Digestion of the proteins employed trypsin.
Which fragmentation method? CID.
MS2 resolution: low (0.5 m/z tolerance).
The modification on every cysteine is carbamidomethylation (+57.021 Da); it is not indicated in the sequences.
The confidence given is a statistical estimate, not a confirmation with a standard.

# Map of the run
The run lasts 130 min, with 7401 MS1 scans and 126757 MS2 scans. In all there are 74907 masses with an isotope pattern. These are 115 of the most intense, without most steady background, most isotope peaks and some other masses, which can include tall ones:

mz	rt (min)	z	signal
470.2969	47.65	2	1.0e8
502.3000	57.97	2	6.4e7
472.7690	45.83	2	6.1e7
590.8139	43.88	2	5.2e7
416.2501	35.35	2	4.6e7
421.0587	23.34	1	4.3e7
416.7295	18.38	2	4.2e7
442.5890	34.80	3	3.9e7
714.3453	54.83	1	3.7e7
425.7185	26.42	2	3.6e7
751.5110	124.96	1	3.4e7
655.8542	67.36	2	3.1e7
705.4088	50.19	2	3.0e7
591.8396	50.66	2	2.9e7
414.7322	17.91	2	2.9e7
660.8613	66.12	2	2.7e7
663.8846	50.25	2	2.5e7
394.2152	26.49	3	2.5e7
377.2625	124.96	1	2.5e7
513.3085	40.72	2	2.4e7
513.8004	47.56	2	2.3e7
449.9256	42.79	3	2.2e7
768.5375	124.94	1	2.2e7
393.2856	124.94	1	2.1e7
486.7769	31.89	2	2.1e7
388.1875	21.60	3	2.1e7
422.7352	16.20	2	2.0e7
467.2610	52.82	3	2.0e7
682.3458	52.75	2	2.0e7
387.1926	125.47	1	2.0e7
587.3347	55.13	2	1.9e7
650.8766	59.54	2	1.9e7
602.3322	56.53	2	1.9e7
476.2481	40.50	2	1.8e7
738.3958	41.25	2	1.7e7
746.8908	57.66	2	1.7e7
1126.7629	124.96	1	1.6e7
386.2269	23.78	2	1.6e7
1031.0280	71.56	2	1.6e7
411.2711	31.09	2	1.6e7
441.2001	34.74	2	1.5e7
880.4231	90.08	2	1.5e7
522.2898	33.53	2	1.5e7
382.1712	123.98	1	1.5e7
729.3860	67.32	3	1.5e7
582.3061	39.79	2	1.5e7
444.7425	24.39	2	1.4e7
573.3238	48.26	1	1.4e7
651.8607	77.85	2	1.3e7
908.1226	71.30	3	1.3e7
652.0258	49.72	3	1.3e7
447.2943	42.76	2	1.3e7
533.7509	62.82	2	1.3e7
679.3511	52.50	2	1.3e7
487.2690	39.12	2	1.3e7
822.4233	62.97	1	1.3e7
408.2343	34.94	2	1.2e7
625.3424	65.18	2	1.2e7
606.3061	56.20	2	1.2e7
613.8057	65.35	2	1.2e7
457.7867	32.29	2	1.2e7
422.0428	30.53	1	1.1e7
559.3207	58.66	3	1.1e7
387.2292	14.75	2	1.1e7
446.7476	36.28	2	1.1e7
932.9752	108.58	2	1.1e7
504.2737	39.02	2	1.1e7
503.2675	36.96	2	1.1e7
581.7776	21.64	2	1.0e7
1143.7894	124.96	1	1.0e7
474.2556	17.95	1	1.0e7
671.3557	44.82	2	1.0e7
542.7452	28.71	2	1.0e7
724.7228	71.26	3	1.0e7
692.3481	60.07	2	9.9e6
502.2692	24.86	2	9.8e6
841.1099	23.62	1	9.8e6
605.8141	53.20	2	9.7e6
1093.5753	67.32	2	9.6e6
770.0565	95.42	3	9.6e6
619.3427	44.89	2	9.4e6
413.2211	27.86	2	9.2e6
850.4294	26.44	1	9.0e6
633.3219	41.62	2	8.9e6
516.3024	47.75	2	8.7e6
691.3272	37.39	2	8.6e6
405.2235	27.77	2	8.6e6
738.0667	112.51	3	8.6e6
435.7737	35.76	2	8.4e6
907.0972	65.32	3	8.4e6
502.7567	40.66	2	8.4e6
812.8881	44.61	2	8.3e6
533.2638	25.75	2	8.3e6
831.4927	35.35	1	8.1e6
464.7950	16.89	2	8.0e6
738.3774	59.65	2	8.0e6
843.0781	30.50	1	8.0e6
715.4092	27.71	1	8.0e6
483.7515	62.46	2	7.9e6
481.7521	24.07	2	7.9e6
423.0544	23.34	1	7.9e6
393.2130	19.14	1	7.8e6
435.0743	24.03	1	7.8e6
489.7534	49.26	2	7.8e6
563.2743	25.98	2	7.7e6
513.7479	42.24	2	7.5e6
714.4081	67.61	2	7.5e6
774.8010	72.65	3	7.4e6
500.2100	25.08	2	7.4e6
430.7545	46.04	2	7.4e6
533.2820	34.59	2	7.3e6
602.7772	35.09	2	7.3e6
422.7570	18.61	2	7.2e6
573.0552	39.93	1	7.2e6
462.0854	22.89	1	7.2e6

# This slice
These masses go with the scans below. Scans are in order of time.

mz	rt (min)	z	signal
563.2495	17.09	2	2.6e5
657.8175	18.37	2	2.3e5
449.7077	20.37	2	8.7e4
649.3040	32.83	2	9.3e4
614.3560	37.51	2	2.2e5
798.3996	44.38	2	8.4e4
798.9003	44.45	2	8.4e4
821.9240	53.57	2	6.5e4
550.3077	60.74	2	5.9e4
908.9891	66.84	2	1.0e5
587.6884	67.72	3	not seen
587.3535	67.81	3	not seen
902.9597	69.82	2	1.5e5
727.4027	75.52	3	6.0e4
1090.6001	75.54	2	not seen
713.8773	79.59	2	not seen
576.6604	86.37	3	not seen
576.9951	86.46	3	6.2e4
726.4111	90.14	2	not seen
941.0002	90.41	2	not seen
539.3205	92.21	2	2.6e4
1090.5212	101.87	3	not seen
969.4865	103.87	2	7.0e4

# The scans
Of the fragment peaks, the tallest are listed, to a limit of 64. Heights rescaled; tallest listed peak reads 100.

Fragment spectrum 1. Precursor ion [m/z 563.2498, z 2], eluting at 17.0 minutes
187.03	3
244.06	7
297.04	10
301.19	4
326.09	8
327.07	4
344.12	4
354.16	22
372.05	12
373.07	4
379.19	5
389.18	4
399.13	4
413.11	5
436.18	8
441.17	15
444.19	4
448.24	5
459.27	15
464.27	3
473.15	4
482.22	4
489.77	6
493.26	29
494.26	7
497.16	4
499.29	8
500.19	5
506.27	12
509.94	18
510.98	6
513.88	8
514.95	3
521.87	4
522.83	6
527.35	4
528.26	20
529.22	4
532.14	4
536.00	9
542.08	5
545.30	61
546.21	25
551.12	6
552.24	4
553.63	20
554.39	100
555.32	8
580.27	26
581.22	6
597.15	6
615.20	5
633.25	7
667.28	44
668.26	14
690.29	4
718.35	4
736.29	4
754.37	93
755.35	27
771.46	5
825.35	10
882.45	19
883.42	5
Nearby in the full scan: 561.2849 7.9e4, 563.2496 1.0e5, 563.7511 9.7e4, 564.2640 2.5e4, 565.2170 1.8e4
First choice: GGEGASSSGGGFR
Chance of being right: 0.99
Also possible: none in contention
Fragment ions: {"379.19": "y3", "436.18": "y4", "493.26": "y5", "580.27": "y6", "667.28": "y7", "754.37": "y8", "825.35": "y9", "882.45": "y10", "506.27": "y11^2", "244.06": "b3", "301.19": "b4", "372.05": "b5", "459.27": "b6", "546.21": "b7", "633.25": "b8", "690.29": "b9", "736.29": "y8-H2O", "354.16": "b5-H2O", "441.17": "b6-H2O", "528.26": "b7-H2O", "615.20": "b8-H2O", "344.12": "a5", "554.39": "parent-H2O^2", "373.07": "b5 isotope", "494.26": "y5 isotope", "529.22": "b7-H2O isotope", "581.22": "y6 isotope", "668.26": "y7 isotope", "755.35": "y8 isotope", "883.42": "y10 isotope"}

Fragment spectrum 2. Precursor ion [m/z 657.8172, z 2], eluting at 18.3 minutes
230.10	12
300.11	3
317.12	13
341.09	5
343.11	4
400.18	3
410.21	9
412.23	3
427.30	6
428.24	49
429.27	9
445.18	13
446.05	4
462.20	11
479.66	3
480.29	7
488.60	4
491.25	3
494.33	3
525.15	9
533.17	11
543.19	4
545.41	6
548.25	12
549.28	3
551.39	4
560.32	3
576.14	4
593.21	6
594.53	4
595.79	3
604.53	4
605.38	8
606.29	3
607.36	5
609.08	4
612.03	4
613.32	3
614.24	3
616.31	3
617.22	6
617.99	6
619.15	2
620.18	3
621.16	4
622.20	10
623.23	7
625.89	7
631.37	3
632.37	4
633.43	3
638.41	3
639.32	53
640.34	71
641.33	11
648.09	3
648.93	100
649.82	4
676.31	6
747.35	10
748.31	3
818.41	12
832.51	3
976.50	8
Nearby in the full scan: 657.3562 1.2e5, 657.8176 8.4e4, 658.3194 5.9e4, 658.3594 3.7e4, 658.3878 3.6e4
First choice: QPIGTAAQGGGDDK
Chance of being right: 0.99
Also possible: none in contention
Fragment ions: {"491.25": "y5", "548.25": "y6", "676.31": "y7", "747.35": "y8", "818.41": "y9", "976.50": "y11", "639.32": "b7", "480.29": "b5-NH3", "551.39": "b6-NH3", "648.93": "parent-H2O^2", "549.28": "y6 isotope", "748.31": "y8 isotope"}

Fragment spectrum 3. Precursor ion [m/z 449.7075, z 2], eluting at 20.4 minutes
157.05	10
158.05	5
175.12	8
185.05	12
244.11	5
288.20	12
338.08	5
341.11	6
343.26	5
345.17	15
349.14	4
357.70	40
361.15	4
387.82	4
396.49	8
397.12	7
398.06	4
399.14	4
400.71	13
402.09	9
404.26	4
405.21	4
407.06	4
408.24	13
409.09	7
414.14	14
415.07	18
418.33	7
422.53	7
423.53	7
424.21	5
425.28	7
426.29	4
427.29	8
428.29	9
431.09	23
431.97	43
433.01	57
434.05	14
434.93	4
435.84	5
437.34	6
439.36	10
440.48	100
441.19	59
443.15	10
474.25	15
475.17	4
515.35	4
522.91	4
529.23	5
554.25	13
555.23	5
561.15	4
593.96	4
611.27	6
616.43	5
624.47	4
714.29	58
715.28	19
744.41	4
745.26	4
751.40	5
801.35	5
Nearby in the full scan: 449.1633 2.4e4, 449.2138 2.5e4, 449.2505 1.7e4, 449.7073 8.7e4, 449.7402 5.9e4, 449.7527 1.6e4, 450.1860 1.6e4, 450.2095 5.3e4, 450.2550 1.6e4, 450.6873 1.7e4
First choice: AICSEYR
Chance of being right: 0.80
Also possible: none in contention
Fragment ions: {"175.12": "y1", "338.08": "y2", "554.25": "y4", "714.29": "y5", "357.70": "y5^2", "185.05": "b2", "345.17": "b3", "561.15": "b5", "157.05": "a2 or y1-H2O", "414.14": "b4-H2O or y6^2", "440.48": "parent-H2O^2", "555.23": "y4 isotope", "715.28": "y5 isotope"}

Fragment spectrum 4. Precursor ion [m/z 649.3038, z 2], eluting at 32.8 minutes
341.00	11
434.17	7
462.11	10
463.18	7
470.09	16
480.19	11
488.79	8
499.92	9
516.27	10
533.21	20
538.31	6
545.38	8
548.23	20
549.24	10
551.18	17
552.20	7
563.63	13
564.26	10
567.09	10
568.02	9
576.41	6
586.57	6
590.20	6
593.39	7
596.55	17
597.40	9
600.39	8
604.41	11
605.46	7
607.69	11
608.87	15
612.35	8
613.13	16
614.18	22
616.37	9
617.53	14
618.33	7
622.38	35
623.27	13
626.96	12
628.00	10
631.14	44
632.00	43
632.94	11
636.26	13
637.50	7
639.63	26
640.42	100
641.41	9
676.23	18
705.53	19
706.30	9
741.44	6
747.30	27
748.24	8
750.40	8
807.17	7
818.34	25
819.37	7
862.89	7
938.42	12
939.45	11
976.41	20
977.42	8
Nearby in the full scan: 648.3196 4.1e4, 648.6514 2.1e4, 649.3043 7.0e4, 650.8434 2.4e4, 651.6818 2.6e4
Compared with scan 2, this peptide measures about 17.03 Da lighter. Recurring here: scan 2's y6, y7, y8, y9 and y11. Shifted by that mass: that scan's b7 to 622.38.
First choice: (-17.03)-QPIGTAAQGGGDDK
Chance of being right: 0.99
Also possible: none in contention
Fragment ions: {"434.17": "y4", "548.23": "y6", "676.23": "y7", "747.30": "y8", "818.34": "y9", "976.41": "y11", "488.79": "y11^2", "545.38": "y12^2", "480.19": "b5", "551.18": "b6", "622.38": "b7", "750.40": "b8", "533.21": "b6-H2O", "640.42": "parent-H2O^2", "549.24": "y6 isotope", "552.20": "b6 isotope", "623.27": "b7 isotope", "748.24": "y8 isotope", "819.37": "y9 isotope", "977.42": "y11 isotope"}

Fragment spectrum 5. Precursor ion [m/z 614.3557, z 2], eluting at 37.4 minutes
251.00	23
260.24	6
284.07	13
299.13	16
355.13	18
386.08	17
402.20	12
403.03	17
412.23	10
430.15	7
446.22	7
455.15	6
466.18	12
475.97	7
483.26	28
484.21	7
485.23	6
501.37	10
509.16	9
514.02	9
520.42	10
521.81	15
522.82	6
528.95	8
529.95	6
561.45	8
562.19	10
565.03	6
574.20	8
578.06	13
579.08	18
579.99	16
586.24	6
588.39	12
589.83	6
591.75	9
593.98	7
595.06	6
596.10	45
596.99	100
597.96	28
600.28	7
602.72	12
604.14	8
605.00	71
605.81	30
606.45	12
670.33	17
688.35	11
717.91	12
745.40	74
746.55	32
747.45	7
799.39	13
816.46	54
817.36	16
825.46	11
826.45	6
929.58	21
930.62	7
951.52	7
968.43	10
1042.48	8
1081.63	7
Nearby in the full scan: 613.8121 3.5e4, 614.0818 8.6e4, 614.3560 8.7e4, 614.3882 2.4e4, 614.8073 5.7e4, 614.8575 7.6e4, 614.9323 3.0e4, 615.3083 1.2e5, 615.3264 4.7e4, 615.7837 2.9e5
First choice: LGQIAGNQSVLK
Chance of being right: 0.99
Also possible: none in contention
Fragment ions: {"260.24": "y2", "446.22": "y4", "574.20": "y5", "688.35": "y6", "745.40": "y7", "816.46": "y8", "929.58": "y9", "299.13": "b3", "412.23": "b4", "483.26": "b5", "968.43": "b10", "1081.63": "b11", "670.33": "y6-H2O", "799.39": "y8-NH3", "466.18": "b5-NH3", "951.52": "b10-NH3", "605.00": "parent-H2O^2", "484.21": "b5 isotope", "746.55": "y7 isotope", "817.36": "y8 isotope", "930.62": "y9 isotope"}

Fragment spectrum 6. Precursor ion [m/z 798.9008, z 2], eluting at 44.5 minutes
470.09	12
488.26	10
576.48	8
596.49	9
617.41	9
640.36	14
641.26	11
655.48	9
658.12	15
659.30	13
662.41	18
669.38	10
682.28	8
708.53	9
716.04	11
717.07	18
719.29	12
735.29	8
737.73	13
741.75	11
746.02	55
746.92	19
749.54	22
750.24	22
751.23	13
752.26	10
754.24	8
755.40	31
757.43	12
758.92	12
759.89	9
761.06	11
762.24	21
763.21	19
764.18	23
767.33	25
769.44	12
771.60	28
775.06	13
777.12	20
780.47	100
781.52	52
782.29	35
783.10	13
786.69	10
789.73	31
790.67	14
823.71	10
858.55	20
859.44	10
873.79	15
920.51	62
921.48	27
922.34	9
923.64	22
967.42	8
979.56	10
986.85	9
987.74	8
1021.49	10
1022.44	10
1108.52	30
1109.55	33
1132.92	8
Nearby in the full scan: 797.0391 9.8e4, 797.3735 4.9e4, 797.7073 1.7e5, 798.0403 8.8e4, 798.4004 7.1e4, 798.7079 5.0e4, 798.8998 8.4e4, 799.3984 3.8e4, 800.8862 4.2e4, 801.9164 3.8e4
First choice: ESSALSTPSTFAQAAK picked at isotope +1
Chance of being right: 0.75
Also possible: none in contention
Fragment ions: {"920.51": "y9", "1021.49": "y10", "617.41": "y6-H2O", "755.40": "b8-H2O", "488.26": "b5 or y5", "1108.52": "y11 or b11", "789.73": "parent-H2O^2", "921.48": "y9 isotope"}

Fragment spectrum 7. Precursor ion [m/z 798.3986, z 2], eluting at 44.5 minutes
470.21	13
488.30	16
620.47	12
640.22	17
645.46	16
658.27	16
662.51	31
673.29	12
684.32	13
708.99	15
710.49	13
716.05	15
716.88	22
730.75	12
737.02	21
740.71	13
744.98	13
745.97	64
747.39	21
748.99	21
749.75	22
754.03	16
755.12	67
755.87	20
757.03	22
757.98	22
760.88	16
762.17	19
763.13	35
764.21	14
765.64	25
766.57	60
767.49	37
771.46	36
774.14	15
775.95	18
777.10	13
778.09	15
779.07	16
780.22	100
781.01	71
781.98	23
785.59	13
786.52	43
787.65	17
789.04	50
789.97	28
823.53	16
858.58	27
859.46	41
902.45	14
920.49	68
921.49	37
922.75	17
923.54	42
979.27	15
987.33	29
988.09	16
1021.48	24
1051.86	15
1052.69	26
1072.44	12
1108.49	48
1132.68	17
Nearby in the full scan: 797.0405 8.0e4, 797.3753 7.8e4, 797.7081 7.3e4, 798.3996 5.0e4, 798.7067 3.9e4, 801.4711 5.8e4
First choice: ESSALSTPSTFAQAAK
Chance of being right: 0.90
Also possible: none in contention
Fragment ions: {"823.53": "y8", "920.49": "y9", "1021.48": "y10", "1108.49": "y11", "902.45": "y9-H2O", "658.27": "b7-H2O", "470.21": "b5-H2O or y5-H2O", "488.30": "y5 or b5", "789.04": "parent-H2O^2", "921.49": "y9 isotope"}

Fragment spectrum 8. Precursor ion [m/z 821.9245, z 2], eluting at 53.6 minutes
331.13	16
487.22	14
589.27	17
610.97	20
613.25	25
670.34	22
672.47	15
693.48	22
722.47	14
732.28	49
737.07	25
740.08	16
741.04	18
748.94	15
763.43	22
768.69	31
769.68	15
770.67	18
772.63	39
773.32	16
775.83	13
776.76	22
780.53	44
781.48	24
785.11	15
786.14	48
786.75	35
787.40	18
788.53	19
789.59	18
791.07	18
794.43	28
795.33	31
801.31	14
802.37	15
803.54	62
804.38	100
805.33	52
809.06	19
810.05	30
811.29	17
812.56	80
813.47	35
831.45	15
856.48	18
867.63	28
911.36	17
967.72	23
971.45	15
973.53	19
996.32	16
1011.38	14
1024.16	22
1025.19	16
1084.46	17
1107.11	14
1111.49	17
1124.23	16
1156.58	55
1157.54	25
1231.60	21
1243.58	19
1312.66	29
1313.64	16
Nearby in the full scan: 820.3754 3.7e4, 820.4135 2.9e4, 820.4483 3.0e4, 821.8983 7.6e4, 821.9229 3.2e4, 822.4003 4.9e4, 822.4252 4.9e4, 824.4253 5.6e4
First choice: AQVIFLDGEGPANPSK
Chance of being right: 0.99
Also possible: none in contention
Fragment ions: {"331.13": "y3", "613.25": "y6", "670.34": "y7", "856.48": "y9", "971.45": "y10", "1084.46": "y11", "1231.60": "y12", "722.47": "y14^2", "786.75": "y15^2", "672.47": "b6", "787.40": "b7", "973.53": "b9", "1312.66": "b13", "812.56": "parent-H2O^2", "1313.64": "b13 isotope"}

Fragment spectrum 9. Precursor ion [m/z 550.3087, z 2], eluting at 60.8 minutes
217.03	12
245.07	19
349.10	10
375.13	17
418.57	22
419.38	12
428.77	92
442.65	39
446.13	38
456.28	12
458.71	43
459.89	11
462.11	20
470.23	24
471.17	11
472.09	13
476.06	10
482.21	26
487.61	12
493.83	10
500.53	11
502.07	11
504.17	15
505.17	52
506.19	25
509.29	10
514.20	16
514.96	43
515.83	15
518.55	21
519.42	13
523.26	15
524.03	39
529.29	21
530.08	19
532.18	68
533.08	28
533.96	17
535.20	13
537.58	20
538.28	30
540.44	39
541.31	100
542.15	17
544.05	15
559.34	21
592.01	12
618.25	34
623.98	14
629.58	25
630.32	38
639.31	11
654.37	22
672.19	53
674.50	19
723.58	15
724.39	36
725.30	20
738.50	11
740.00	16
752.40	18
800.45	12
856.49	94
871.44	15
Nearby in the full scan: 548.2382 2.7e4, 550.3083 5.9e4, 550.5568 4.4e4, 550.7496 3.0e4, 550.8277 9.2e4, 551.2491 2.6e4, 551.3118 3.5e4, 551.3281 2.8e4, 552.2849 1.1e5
First choice: DLAGLALAAER
Chance of being right: 0.99
Also possible: none in contention
Fragment ions: {"375.13": "y3", "446.13": "y4", "559.34": "y5", "630.32": "y6", "800.45": "y8", "871.44": "y9", "470.23": "b5", "654.37": "b7", "523.26": "b6-H2O"}

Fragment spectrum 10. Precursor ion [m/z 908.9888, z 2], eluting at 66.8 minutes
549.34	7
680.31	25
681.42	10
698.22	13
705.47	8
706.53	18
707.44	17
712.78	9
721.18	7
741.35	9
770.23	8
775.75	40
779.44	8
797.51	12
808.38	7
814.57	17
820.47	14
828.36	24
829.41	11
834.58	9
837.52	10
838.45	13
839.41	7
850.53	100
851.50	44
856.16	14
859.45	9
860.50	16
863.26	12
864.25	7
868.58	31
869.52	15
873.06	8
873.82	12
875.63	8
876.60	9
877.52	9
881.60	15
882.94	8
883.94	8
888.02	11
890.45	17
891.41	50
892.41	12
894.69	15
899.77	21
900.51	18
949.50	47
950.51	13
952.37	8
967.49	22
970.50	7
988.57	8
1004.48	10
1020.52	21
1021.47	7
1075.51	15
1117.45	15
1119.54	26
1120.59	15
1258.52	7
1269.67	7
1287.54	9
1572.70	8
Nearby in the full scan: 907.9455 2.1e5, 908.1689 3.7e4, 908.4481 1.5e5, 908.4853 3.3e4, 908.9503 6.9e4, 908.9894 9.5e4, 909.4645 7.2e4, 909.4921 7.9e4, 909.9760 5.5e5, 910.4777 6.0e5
First choice: NAAIAGTVVAVPTFVACR
Chance of being right: 0.90
Also possible: none in contention
Fragment ions: {"850.53": "y7", "949.50": "y8", "1020.52": "y9", "1119.54": "y10", "698.22": "b8", "797.51": "b9", "868.58": "b10", "967.49": "b11", "680.31": "b8-H2O", "779.44": "b9-H2O", "851.50": "y7 isotope", "869.52": "b10 isotope", "1021.47": "y9 isotope", "1120.59": "y10 isotope"}

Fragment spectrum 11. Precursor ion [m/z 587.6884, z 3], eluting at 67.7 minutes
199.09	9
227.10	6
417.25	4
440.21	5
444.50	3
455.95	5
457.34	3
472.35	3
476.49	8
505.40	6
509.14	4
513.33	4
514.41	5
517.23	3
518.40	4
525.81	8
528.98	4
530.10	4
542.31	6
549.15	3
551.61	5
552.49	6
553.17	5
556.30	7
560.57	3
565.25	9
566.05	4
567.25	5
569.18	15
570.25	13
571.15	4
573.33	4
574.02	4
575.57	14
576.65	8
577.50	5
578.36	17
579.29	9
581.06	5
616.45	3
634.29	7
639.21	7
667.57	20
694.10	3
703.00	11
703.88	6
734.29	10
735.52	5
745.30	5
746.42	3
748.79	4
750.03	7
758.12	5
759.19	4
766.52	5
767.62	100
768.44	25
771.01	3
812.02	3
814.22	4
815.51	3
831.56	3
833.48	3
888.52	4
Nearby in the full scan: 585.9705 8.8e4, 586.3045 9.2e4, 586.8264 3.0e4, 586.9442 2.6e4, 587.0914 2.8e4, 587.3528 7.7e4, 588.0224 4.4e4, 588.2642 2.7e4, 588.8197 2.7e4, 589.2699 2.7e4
First choice: LIEAGLLVHPFVPLNK picked at isotope +1
Chance of being right: 0.99
Also possible: none in contention
Fragment ions: {"476.49": "y8^2", "525.81": "y9^2", "667.57": "y12^2", "703.00": "y13^2", "767.62": "y14^2", "227.10": "b2", "199.09": "a2"}

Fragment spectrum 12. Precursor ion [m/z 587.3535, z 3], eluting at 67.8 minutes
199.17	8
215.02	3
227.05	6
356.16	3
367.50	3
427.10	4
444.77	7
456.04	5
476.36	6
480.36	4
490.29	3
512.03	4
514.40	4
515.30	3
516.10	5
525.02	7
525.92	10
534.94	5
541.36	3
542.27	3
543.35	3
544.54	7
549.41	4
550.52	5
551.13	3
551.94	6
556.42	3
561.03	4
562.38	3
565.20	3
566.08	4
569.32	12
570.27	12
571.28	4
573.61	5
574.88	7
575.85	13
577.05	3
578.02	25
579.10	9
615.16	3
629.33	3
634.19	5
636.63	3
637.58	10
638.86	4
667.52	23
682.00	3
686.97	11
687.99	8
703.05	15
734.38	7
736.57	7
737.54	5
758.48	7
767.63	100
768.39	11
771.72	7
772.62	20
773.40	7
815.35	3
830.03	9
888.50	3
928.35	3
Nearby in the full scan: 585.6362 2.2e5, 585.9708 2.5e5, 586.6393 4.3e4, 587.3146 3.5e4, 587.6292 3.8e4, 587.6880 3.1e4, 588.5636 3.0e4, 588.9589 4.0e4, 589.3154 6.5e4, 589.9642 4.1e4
First choice: LIEAGLLVHPFVPLNK
Chance of being right: 0.90
Also possible: none in contention
Fragment ions: {"570.27": "y5", "476.36": "y8^2", "525.92": "y9^2", "638.86": "y11^2", "667.52": "y12^2", "703.05": "y13^2", "767.63": "y14^2", "199.17": "a2", "569.32": "a6", "571.28": "y5 isotope"}

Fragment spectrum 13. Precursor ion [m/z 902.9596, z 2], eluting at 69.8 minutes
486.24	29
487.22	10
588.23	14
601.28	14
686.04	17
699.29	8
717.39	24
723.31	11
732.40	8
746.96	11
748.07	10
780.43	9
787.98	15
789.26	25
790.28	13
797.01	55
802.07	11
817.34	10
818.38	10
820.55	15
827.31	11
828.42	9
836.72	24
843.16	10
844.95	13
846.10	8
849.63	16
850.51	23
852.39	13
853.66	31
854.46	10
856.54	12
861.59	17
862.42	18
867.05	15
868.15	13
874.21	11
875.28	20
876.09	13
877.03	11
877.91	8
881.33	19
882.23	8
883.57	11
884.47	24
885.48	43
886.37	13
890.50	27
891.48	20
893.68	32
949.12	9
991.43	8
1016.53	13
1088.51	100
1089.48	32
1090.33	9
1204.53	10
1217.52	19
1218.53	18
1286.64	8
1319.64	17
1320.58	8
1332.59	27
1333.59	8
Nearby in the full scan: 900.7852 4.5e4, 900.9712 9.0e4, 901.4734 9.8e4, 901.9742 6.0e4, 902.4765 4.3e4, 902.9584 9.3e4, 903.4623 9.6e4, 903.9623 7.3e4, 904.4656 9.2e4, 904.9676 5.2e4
First choice: LVFLDEPTTGMDPITR
Chance of being right: 0.99
Also possible: none in contention
Fragment ions: {"486.24": "y4", "601.28": "y5", "732.40": "y6", "789.26": "y7", "890.50": "y8", "991.43": "y9", "1088.51": "y10", "1217.52": "y11", "1332.59": "y12", "723.31": "y13^2", "797.01": "y14^2", "588.23": "b5", "717.39": "b6", "1016.53": "b9", "1204.53": "b11", "1319.64": "b12", "699.29": "b6-H2O", "893.68": "parent-H2O^2", "487.22": "y4 isotope", "790.28": "y7 isotope", "1089.48": "y10 isotope", "1218.53": "y11 isotope", "1320.58": "b12 isotope", "1333.59": "y12 isotope"}

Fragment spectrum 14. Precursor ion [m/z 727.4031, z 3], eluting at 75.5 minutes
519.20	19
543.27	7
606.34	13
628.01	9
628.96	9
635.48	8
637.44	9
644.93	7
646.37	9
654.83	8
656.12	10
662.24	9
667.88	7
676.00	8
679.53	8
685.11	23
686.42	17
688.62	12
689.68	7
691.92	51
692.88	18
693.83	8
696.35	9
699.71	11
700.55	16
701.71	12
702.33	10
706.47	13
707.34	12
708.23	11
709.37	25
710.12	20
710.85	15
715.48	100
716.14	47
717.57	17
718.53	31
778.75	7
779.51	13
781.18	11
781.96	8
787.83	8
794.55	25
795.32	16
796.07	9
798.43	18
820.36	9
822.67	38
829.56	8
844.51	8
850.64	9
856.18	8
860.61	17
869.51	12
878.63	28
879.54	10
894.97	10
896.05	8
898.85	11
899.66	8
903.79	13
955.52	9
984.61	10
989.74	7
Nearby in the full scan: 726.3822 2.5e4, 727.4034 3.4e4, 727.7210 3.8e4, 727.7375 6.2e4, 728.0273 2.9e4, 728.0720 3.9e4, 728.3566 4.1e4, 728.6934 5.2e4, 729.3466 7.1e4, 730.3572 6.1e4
First choice: LVVLPLYPQYSISTSGSSIR
Chance of being right: 0.99
Also possible: none in contention
Fragment ions: {"519.20": "y5", "606.34": "y6", "794.55": "y8", "691.92": "y13^2", "878.63": "y16^2", "984.61": "y18^2", "635.48": "b6", "798.43": "b7", "637.44": "b11^2", "822.67": "b15-H2O^2"}

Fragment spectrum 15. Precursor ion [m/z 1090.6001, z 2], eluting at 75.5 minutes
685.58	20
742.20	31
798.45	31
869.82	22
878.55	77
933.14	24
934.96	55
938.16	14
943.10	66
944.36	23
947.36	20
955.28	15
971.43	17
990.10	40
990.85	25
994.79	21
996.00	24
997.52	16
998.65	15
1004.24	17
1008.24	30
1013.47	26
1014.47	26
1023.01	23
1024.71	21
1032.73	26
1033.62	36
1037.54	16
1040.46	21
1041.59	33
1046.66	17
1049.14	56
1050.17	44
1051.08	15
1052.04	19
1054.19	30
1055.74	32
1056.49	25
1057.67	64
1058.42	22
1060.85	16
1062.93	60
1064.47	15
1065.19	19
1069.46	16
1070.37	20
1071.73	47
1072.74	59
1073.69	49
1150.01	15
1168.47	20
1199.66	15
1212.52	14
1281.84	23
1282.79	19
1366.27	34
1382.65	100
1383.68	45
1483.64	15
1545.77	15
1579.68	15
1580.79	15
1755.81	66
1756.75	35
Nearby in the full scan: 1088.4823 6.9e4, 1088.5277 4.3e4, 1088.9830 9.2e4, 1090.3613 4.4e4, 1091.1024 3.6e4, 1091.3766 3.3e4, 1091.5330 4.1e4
First choice: LVVLPLYPQYSISTSGSSIR
Chance of being right: 0.90
Also possible: none in contention
Fragment ions: {"1382.65": "y13", "1545.77": "y14", "1755.81": "y16", "878.55": "y16^2", "934.96": "y17^2", "798.45": "b7", "1383.68": "y13 isotope", "1756.75": "y16 isotope"}

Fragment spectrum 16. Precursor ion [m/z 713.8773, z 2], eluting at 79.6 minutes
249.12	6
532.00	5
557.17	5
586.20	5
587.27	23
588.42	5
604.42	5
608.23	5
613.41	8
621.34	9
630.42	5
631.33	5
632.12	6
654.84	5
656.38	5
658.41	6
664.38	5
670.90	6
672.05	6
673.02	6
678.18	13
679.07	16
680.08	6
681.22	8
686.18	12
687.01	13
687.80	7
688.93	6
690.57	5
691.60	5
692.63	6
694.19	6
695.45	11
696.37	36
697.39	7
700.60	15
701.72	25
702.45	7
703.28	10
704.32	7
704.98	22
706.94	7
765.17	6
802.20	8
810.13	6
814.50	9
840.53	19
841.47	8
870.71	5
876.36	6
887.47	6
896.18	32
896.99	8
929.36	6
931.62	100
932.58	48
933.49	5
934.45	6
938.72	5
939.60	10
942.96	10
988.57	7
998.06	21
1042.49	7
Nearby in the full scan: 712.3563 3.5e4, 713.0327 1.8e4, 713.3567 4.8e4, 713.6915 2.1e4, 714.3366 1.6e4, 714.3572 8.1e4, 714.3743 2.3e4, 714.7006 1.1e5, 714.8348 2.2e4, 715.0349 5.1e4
First choice: VWVLDGGLPEWR
Chance of being right: 0.90
Also possible: none in contention
Fragment ions: {"587.27": "y4", "700.60": "y5", "814.50": "y7", "664.38": "y11^2", "613.41": "b5", "840.53": "b8", "704.98": "parent-H2O^2", "588.42": "y4 isotope", "841.47": "b8 isotope"}

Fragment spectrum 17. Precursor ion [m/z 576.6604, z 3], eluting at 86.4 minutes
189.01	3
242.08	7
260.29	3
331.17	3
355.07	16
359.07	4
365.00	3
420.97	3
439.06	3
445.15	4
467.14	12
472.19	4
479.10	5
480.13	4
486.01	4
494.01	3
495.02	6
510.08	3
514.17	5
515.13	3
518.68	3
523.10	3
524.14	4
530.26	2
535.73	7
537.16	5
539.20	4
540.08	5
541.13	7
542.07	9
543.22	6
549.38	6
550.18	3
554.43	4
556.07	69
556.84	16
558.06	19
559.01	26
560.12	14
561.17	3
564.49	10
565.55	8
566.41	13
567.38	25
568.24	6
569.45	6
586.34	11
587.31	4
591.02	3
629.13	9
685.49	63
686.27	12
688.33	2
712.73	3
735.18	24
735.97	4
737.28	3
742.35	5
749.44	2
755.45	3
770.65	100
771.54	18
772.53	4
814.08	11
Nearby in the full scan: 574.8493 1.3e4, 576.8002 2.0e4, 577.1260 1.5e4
First choice: TSAVLNSVLADLFHLK
Chance of being right: 0.99
Also possible: none in contention
Fragment ions: {"629.13": "y11^2", "685.49": "y12^2", "770.65": "y14^2", "814.08": "y15^2", "189.01": "b2", "359.07": "b4", "472.19": "b5", "586.34": "b6", "735.18": "y13^2 or b14^2", "587.31": "b6 isotope"}

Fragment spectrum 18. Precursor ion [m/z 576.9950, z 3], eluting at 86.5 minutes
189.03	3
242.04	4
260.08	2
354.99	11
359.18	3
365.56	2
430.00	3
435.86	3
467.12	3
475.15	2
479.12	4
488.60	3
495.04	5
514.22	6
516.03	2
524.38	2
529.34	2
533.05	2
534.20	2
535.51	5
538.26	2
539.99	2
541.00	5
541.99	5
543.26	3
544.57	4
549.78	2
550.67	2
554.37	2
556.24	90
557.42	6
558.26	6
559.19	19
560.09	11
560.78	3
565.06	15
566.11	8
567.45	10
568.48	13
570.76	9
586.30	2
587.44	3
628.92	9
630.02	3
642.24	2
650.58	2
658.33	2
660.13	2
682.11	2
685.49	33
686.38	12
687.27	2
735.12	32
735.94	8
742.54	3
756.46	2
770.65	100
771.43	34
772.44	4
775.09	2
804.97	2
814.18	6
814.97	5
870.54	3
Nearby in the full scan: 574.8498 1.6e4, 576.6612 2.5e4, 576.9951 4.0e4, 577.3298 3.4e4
First choice: TSAVLNSVLADLFHLK picked at isotope +1
Chance of being right: 0.99
Also possible: none in contention
Fragment ions: {"628.92": "y11^2", "685.49": "y12^2", "770.65": "y14^2", "814.18": "y15^2", "189.03": "b2", "359.18": "b4", "568.48": "b6-H2O", "735.12": "y13^2 or b14^2", "570.76": "parent-H2O^3"}

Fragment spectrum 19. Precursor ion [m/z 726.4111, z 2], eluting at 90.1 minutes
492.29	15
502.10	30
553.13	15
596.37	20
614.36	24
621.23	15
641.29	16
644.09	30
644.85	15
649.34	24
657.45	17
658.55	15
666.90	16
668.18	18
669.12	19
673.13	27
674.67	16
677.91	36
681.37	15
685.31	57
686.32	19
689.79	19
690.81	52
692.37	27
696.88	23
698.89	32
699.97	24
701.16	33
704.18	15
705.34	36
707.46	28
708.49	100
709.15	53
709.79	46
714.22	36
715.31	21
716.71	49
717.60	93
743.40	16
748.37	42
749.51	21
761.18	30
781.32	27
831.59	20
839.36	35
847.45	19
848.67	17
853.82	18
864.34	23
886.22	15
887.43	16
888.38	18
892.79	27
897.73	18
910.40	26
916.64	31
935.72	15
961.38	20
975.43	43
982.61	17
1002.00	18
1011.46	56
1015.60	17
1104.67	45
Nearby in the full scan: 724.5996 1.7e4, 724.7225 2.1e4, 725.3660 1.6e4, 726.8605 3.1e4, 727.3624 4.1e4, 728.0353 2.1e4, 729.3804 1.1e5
First choice: FSIEQVVFILEK
Chance of being right: 0.99
Also possible: none in contention
Fragment ions: {"502.10": "y4", "649.34": "y5", "748.37": "y6", "847.45": "y7", "975.43": "y8", "1104.67": "y9", "704.18": "b6", "717.60": "parent-H2O^2", "749.51": "y6 isotope"}

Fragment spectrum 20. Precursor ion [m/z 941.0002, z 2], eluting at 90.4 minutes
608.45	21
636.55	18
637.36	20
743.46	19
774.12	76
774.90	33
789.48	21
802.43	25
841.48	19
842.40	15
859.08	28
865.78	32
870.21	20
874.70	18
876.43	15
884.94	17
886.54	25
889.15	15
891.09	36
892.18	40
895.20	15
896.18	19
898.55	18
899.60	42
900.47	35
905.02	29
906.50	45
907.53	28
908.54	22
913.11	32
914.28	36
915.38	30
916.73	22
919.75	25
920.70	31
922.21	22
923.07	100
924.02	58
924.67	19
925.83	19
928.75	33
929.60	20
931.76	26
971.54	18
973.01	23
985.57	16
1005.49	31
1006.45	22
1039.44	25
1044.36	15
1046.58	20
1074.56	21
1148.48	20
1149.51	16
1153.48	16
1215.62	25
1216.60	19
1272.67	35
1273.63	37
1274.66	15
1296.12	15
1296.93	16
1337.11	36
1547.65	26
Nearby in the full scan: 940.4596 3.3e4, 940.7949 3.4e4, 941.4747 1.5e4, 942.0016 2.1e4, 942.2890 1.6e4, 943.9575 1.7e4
First choice: not identified

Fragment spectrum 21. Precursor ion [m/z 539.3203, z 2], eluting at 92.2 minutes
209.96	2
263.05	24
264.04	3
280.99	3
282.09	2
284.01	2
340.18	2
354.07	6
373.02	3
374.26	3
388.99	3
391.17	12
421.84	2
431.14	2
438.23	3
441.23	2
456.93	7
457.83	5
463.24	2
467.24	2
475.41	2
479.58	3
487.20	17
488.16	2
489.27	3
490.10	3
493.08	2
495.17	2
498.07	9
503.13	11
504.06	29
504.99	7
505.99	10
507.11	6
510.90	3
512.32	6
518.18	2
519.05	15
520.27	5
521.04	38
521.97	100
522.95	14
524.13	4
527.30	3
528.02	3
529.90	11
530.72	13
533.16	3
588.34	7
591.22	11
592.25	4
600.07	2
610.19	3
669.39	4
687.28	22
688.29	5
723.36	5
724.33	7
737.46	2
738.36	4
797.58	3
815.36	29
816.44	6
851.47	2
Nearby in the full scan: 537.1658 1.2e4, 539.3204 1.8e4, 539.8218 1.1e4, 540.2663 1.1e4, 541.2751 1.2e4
First choice: LILFTVQPF
Chance of being right: 0.99
Also possible: none in contention
Fragment ions: {"263.05": "y2", "391.17": "y3", "591.22": "y5", "738.36": "y6", "340.18": "b3", "487.20": "b4", "588.34": "b5", "687.28": "b6", "815.36": "b7", "669.39": "b6-H2O", "488.16": "b4 isotope", "592.25": "y5 isotope", "688.29": "b6 isotope", "816.44": "b7 isotope"}

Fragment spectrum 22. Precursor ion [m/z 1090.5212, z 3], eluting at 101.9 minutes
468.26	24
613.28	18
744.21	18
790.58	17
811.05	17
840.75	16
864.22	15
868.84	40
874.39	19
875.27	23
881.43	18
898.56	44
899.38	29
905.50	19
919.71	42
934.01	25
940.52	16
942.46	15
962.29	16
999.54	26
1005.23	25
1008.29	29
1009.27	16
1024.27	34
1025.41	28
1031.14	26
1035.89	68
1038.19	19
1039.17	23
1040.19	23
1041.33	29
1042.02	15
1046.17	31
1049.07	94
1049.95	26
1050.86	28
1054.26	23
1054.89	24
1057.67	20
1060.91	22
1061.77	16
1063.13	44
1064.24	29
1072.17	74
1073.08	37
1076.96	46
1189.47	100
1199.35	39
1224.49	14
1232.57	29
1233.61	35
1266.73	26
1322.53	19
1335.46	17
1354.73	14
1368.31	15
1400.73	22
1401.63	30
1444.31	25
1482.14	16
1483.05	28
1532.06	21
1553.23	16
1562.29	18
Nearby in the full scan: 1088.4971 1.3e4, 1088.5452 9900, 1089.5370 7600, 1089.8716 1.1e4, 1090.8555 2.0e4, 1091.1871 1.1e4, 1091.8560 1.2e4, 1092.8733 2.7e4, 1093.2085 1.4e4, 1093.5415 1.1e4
First choice: VAGDSIMMSPPLTMTPGEVDELVSIYGEAMK picked at isotope +1
Chance of being right: 0.90
Also possible: none in contention
Fragment ions: {"898.56": "y8", "1354.73": "y12", "868.84": "y16^2", "919.71": "y17^2", "1035.89": "y19^2", "1189.47": "y22^2", "1232.57": "y23^2", "1199.35": "b12", "881.43": "y8-NH3", "874.39": "b9-H2O", "899.38": "y8 isotope"}

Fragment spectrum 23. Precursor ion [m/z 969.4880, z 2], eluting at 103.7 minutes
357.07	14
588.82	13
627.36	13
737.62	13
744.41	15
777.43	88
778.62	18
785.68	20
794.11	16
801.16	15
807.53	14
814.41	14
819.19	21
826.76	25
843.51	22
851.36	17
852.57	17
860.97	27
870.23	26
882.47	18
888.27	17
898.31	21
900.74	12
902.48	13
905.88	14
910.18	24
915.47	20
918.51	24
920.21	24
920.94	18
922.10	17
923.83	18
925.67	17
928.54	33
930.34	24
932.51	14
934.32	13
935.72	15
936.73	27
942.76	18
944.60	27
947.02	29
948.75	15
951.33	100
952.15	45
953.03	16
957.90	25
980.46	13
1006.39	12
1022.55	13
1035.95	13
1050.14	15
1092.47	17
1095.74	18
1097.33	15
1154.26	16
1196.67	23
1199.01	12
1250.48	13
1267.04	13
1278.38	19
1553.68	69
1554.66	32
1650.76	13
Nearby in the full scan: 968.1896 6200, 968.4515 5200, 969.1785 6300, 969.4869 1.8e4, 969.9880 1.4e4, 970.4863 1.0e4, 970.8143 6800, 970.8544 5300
First choice: DLGVPFLTEDGLFDMIR
Chance of being right: 0.90
Also possible: none in contention
Fragment ions: {"851.36": "y7", "1095.74": "y9", "1196.67": "y10", "1553.68": "y13", "777.43": "y13^2", "843.51": "b8", "1650.76": "b15", "1554.66": "y13 isotope"}

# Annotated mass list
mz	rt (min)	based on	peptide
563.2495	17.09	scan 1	GGEGASSSGGGFR
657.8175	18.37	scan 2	QPIGTAAQGGGDDK
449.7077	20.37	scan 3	AICSEYR (uncertain)
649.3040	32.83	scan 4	(-17.03)-QPIGTAAQGGGDDK
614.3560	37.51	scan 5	LGQIAGNQSVLK
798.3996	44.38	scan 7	ESSALSTPSTFAQAAK
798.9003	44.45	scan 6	ESSALSTPSTFAQAAK picked at isotope +1 (uncertain)
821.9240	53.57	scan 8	AQVIFLDGEGPANPSK
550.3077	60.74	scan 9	DLAGLALAAER
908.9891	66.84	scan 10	NAAIAGTVVAVPTFVACR
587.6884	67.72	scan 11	LIEAGLLVHPFVPLNK picked at isotope +1
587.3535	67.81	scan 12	LIEAGLLVHPFVPLNK
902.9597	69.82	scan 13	LVFLDEPTTGMDPITR
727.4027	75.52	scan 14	LVVLPLYPQYSISTSGSSIR
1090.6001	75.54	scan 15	LVVLPLYPQYSISTSGSSIR
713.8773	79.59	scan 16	VWVLDGGLPEWR
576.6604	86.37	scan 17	TSAVLNSVLADLFHLK
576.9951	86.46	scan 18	TSAVLNSVLADLFHLK picked at isotope +1
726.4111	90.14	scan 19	FSIEQVVFILEK
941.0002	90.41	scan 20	unknown
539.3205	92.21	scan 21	LILFTVQPF
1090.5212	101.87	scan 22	VAGDSIMMSPPLTMTPGEVDELVSIYGEAMK picked at isotope +1
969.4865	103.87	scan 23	DLGVPFLTEDGLFDMIR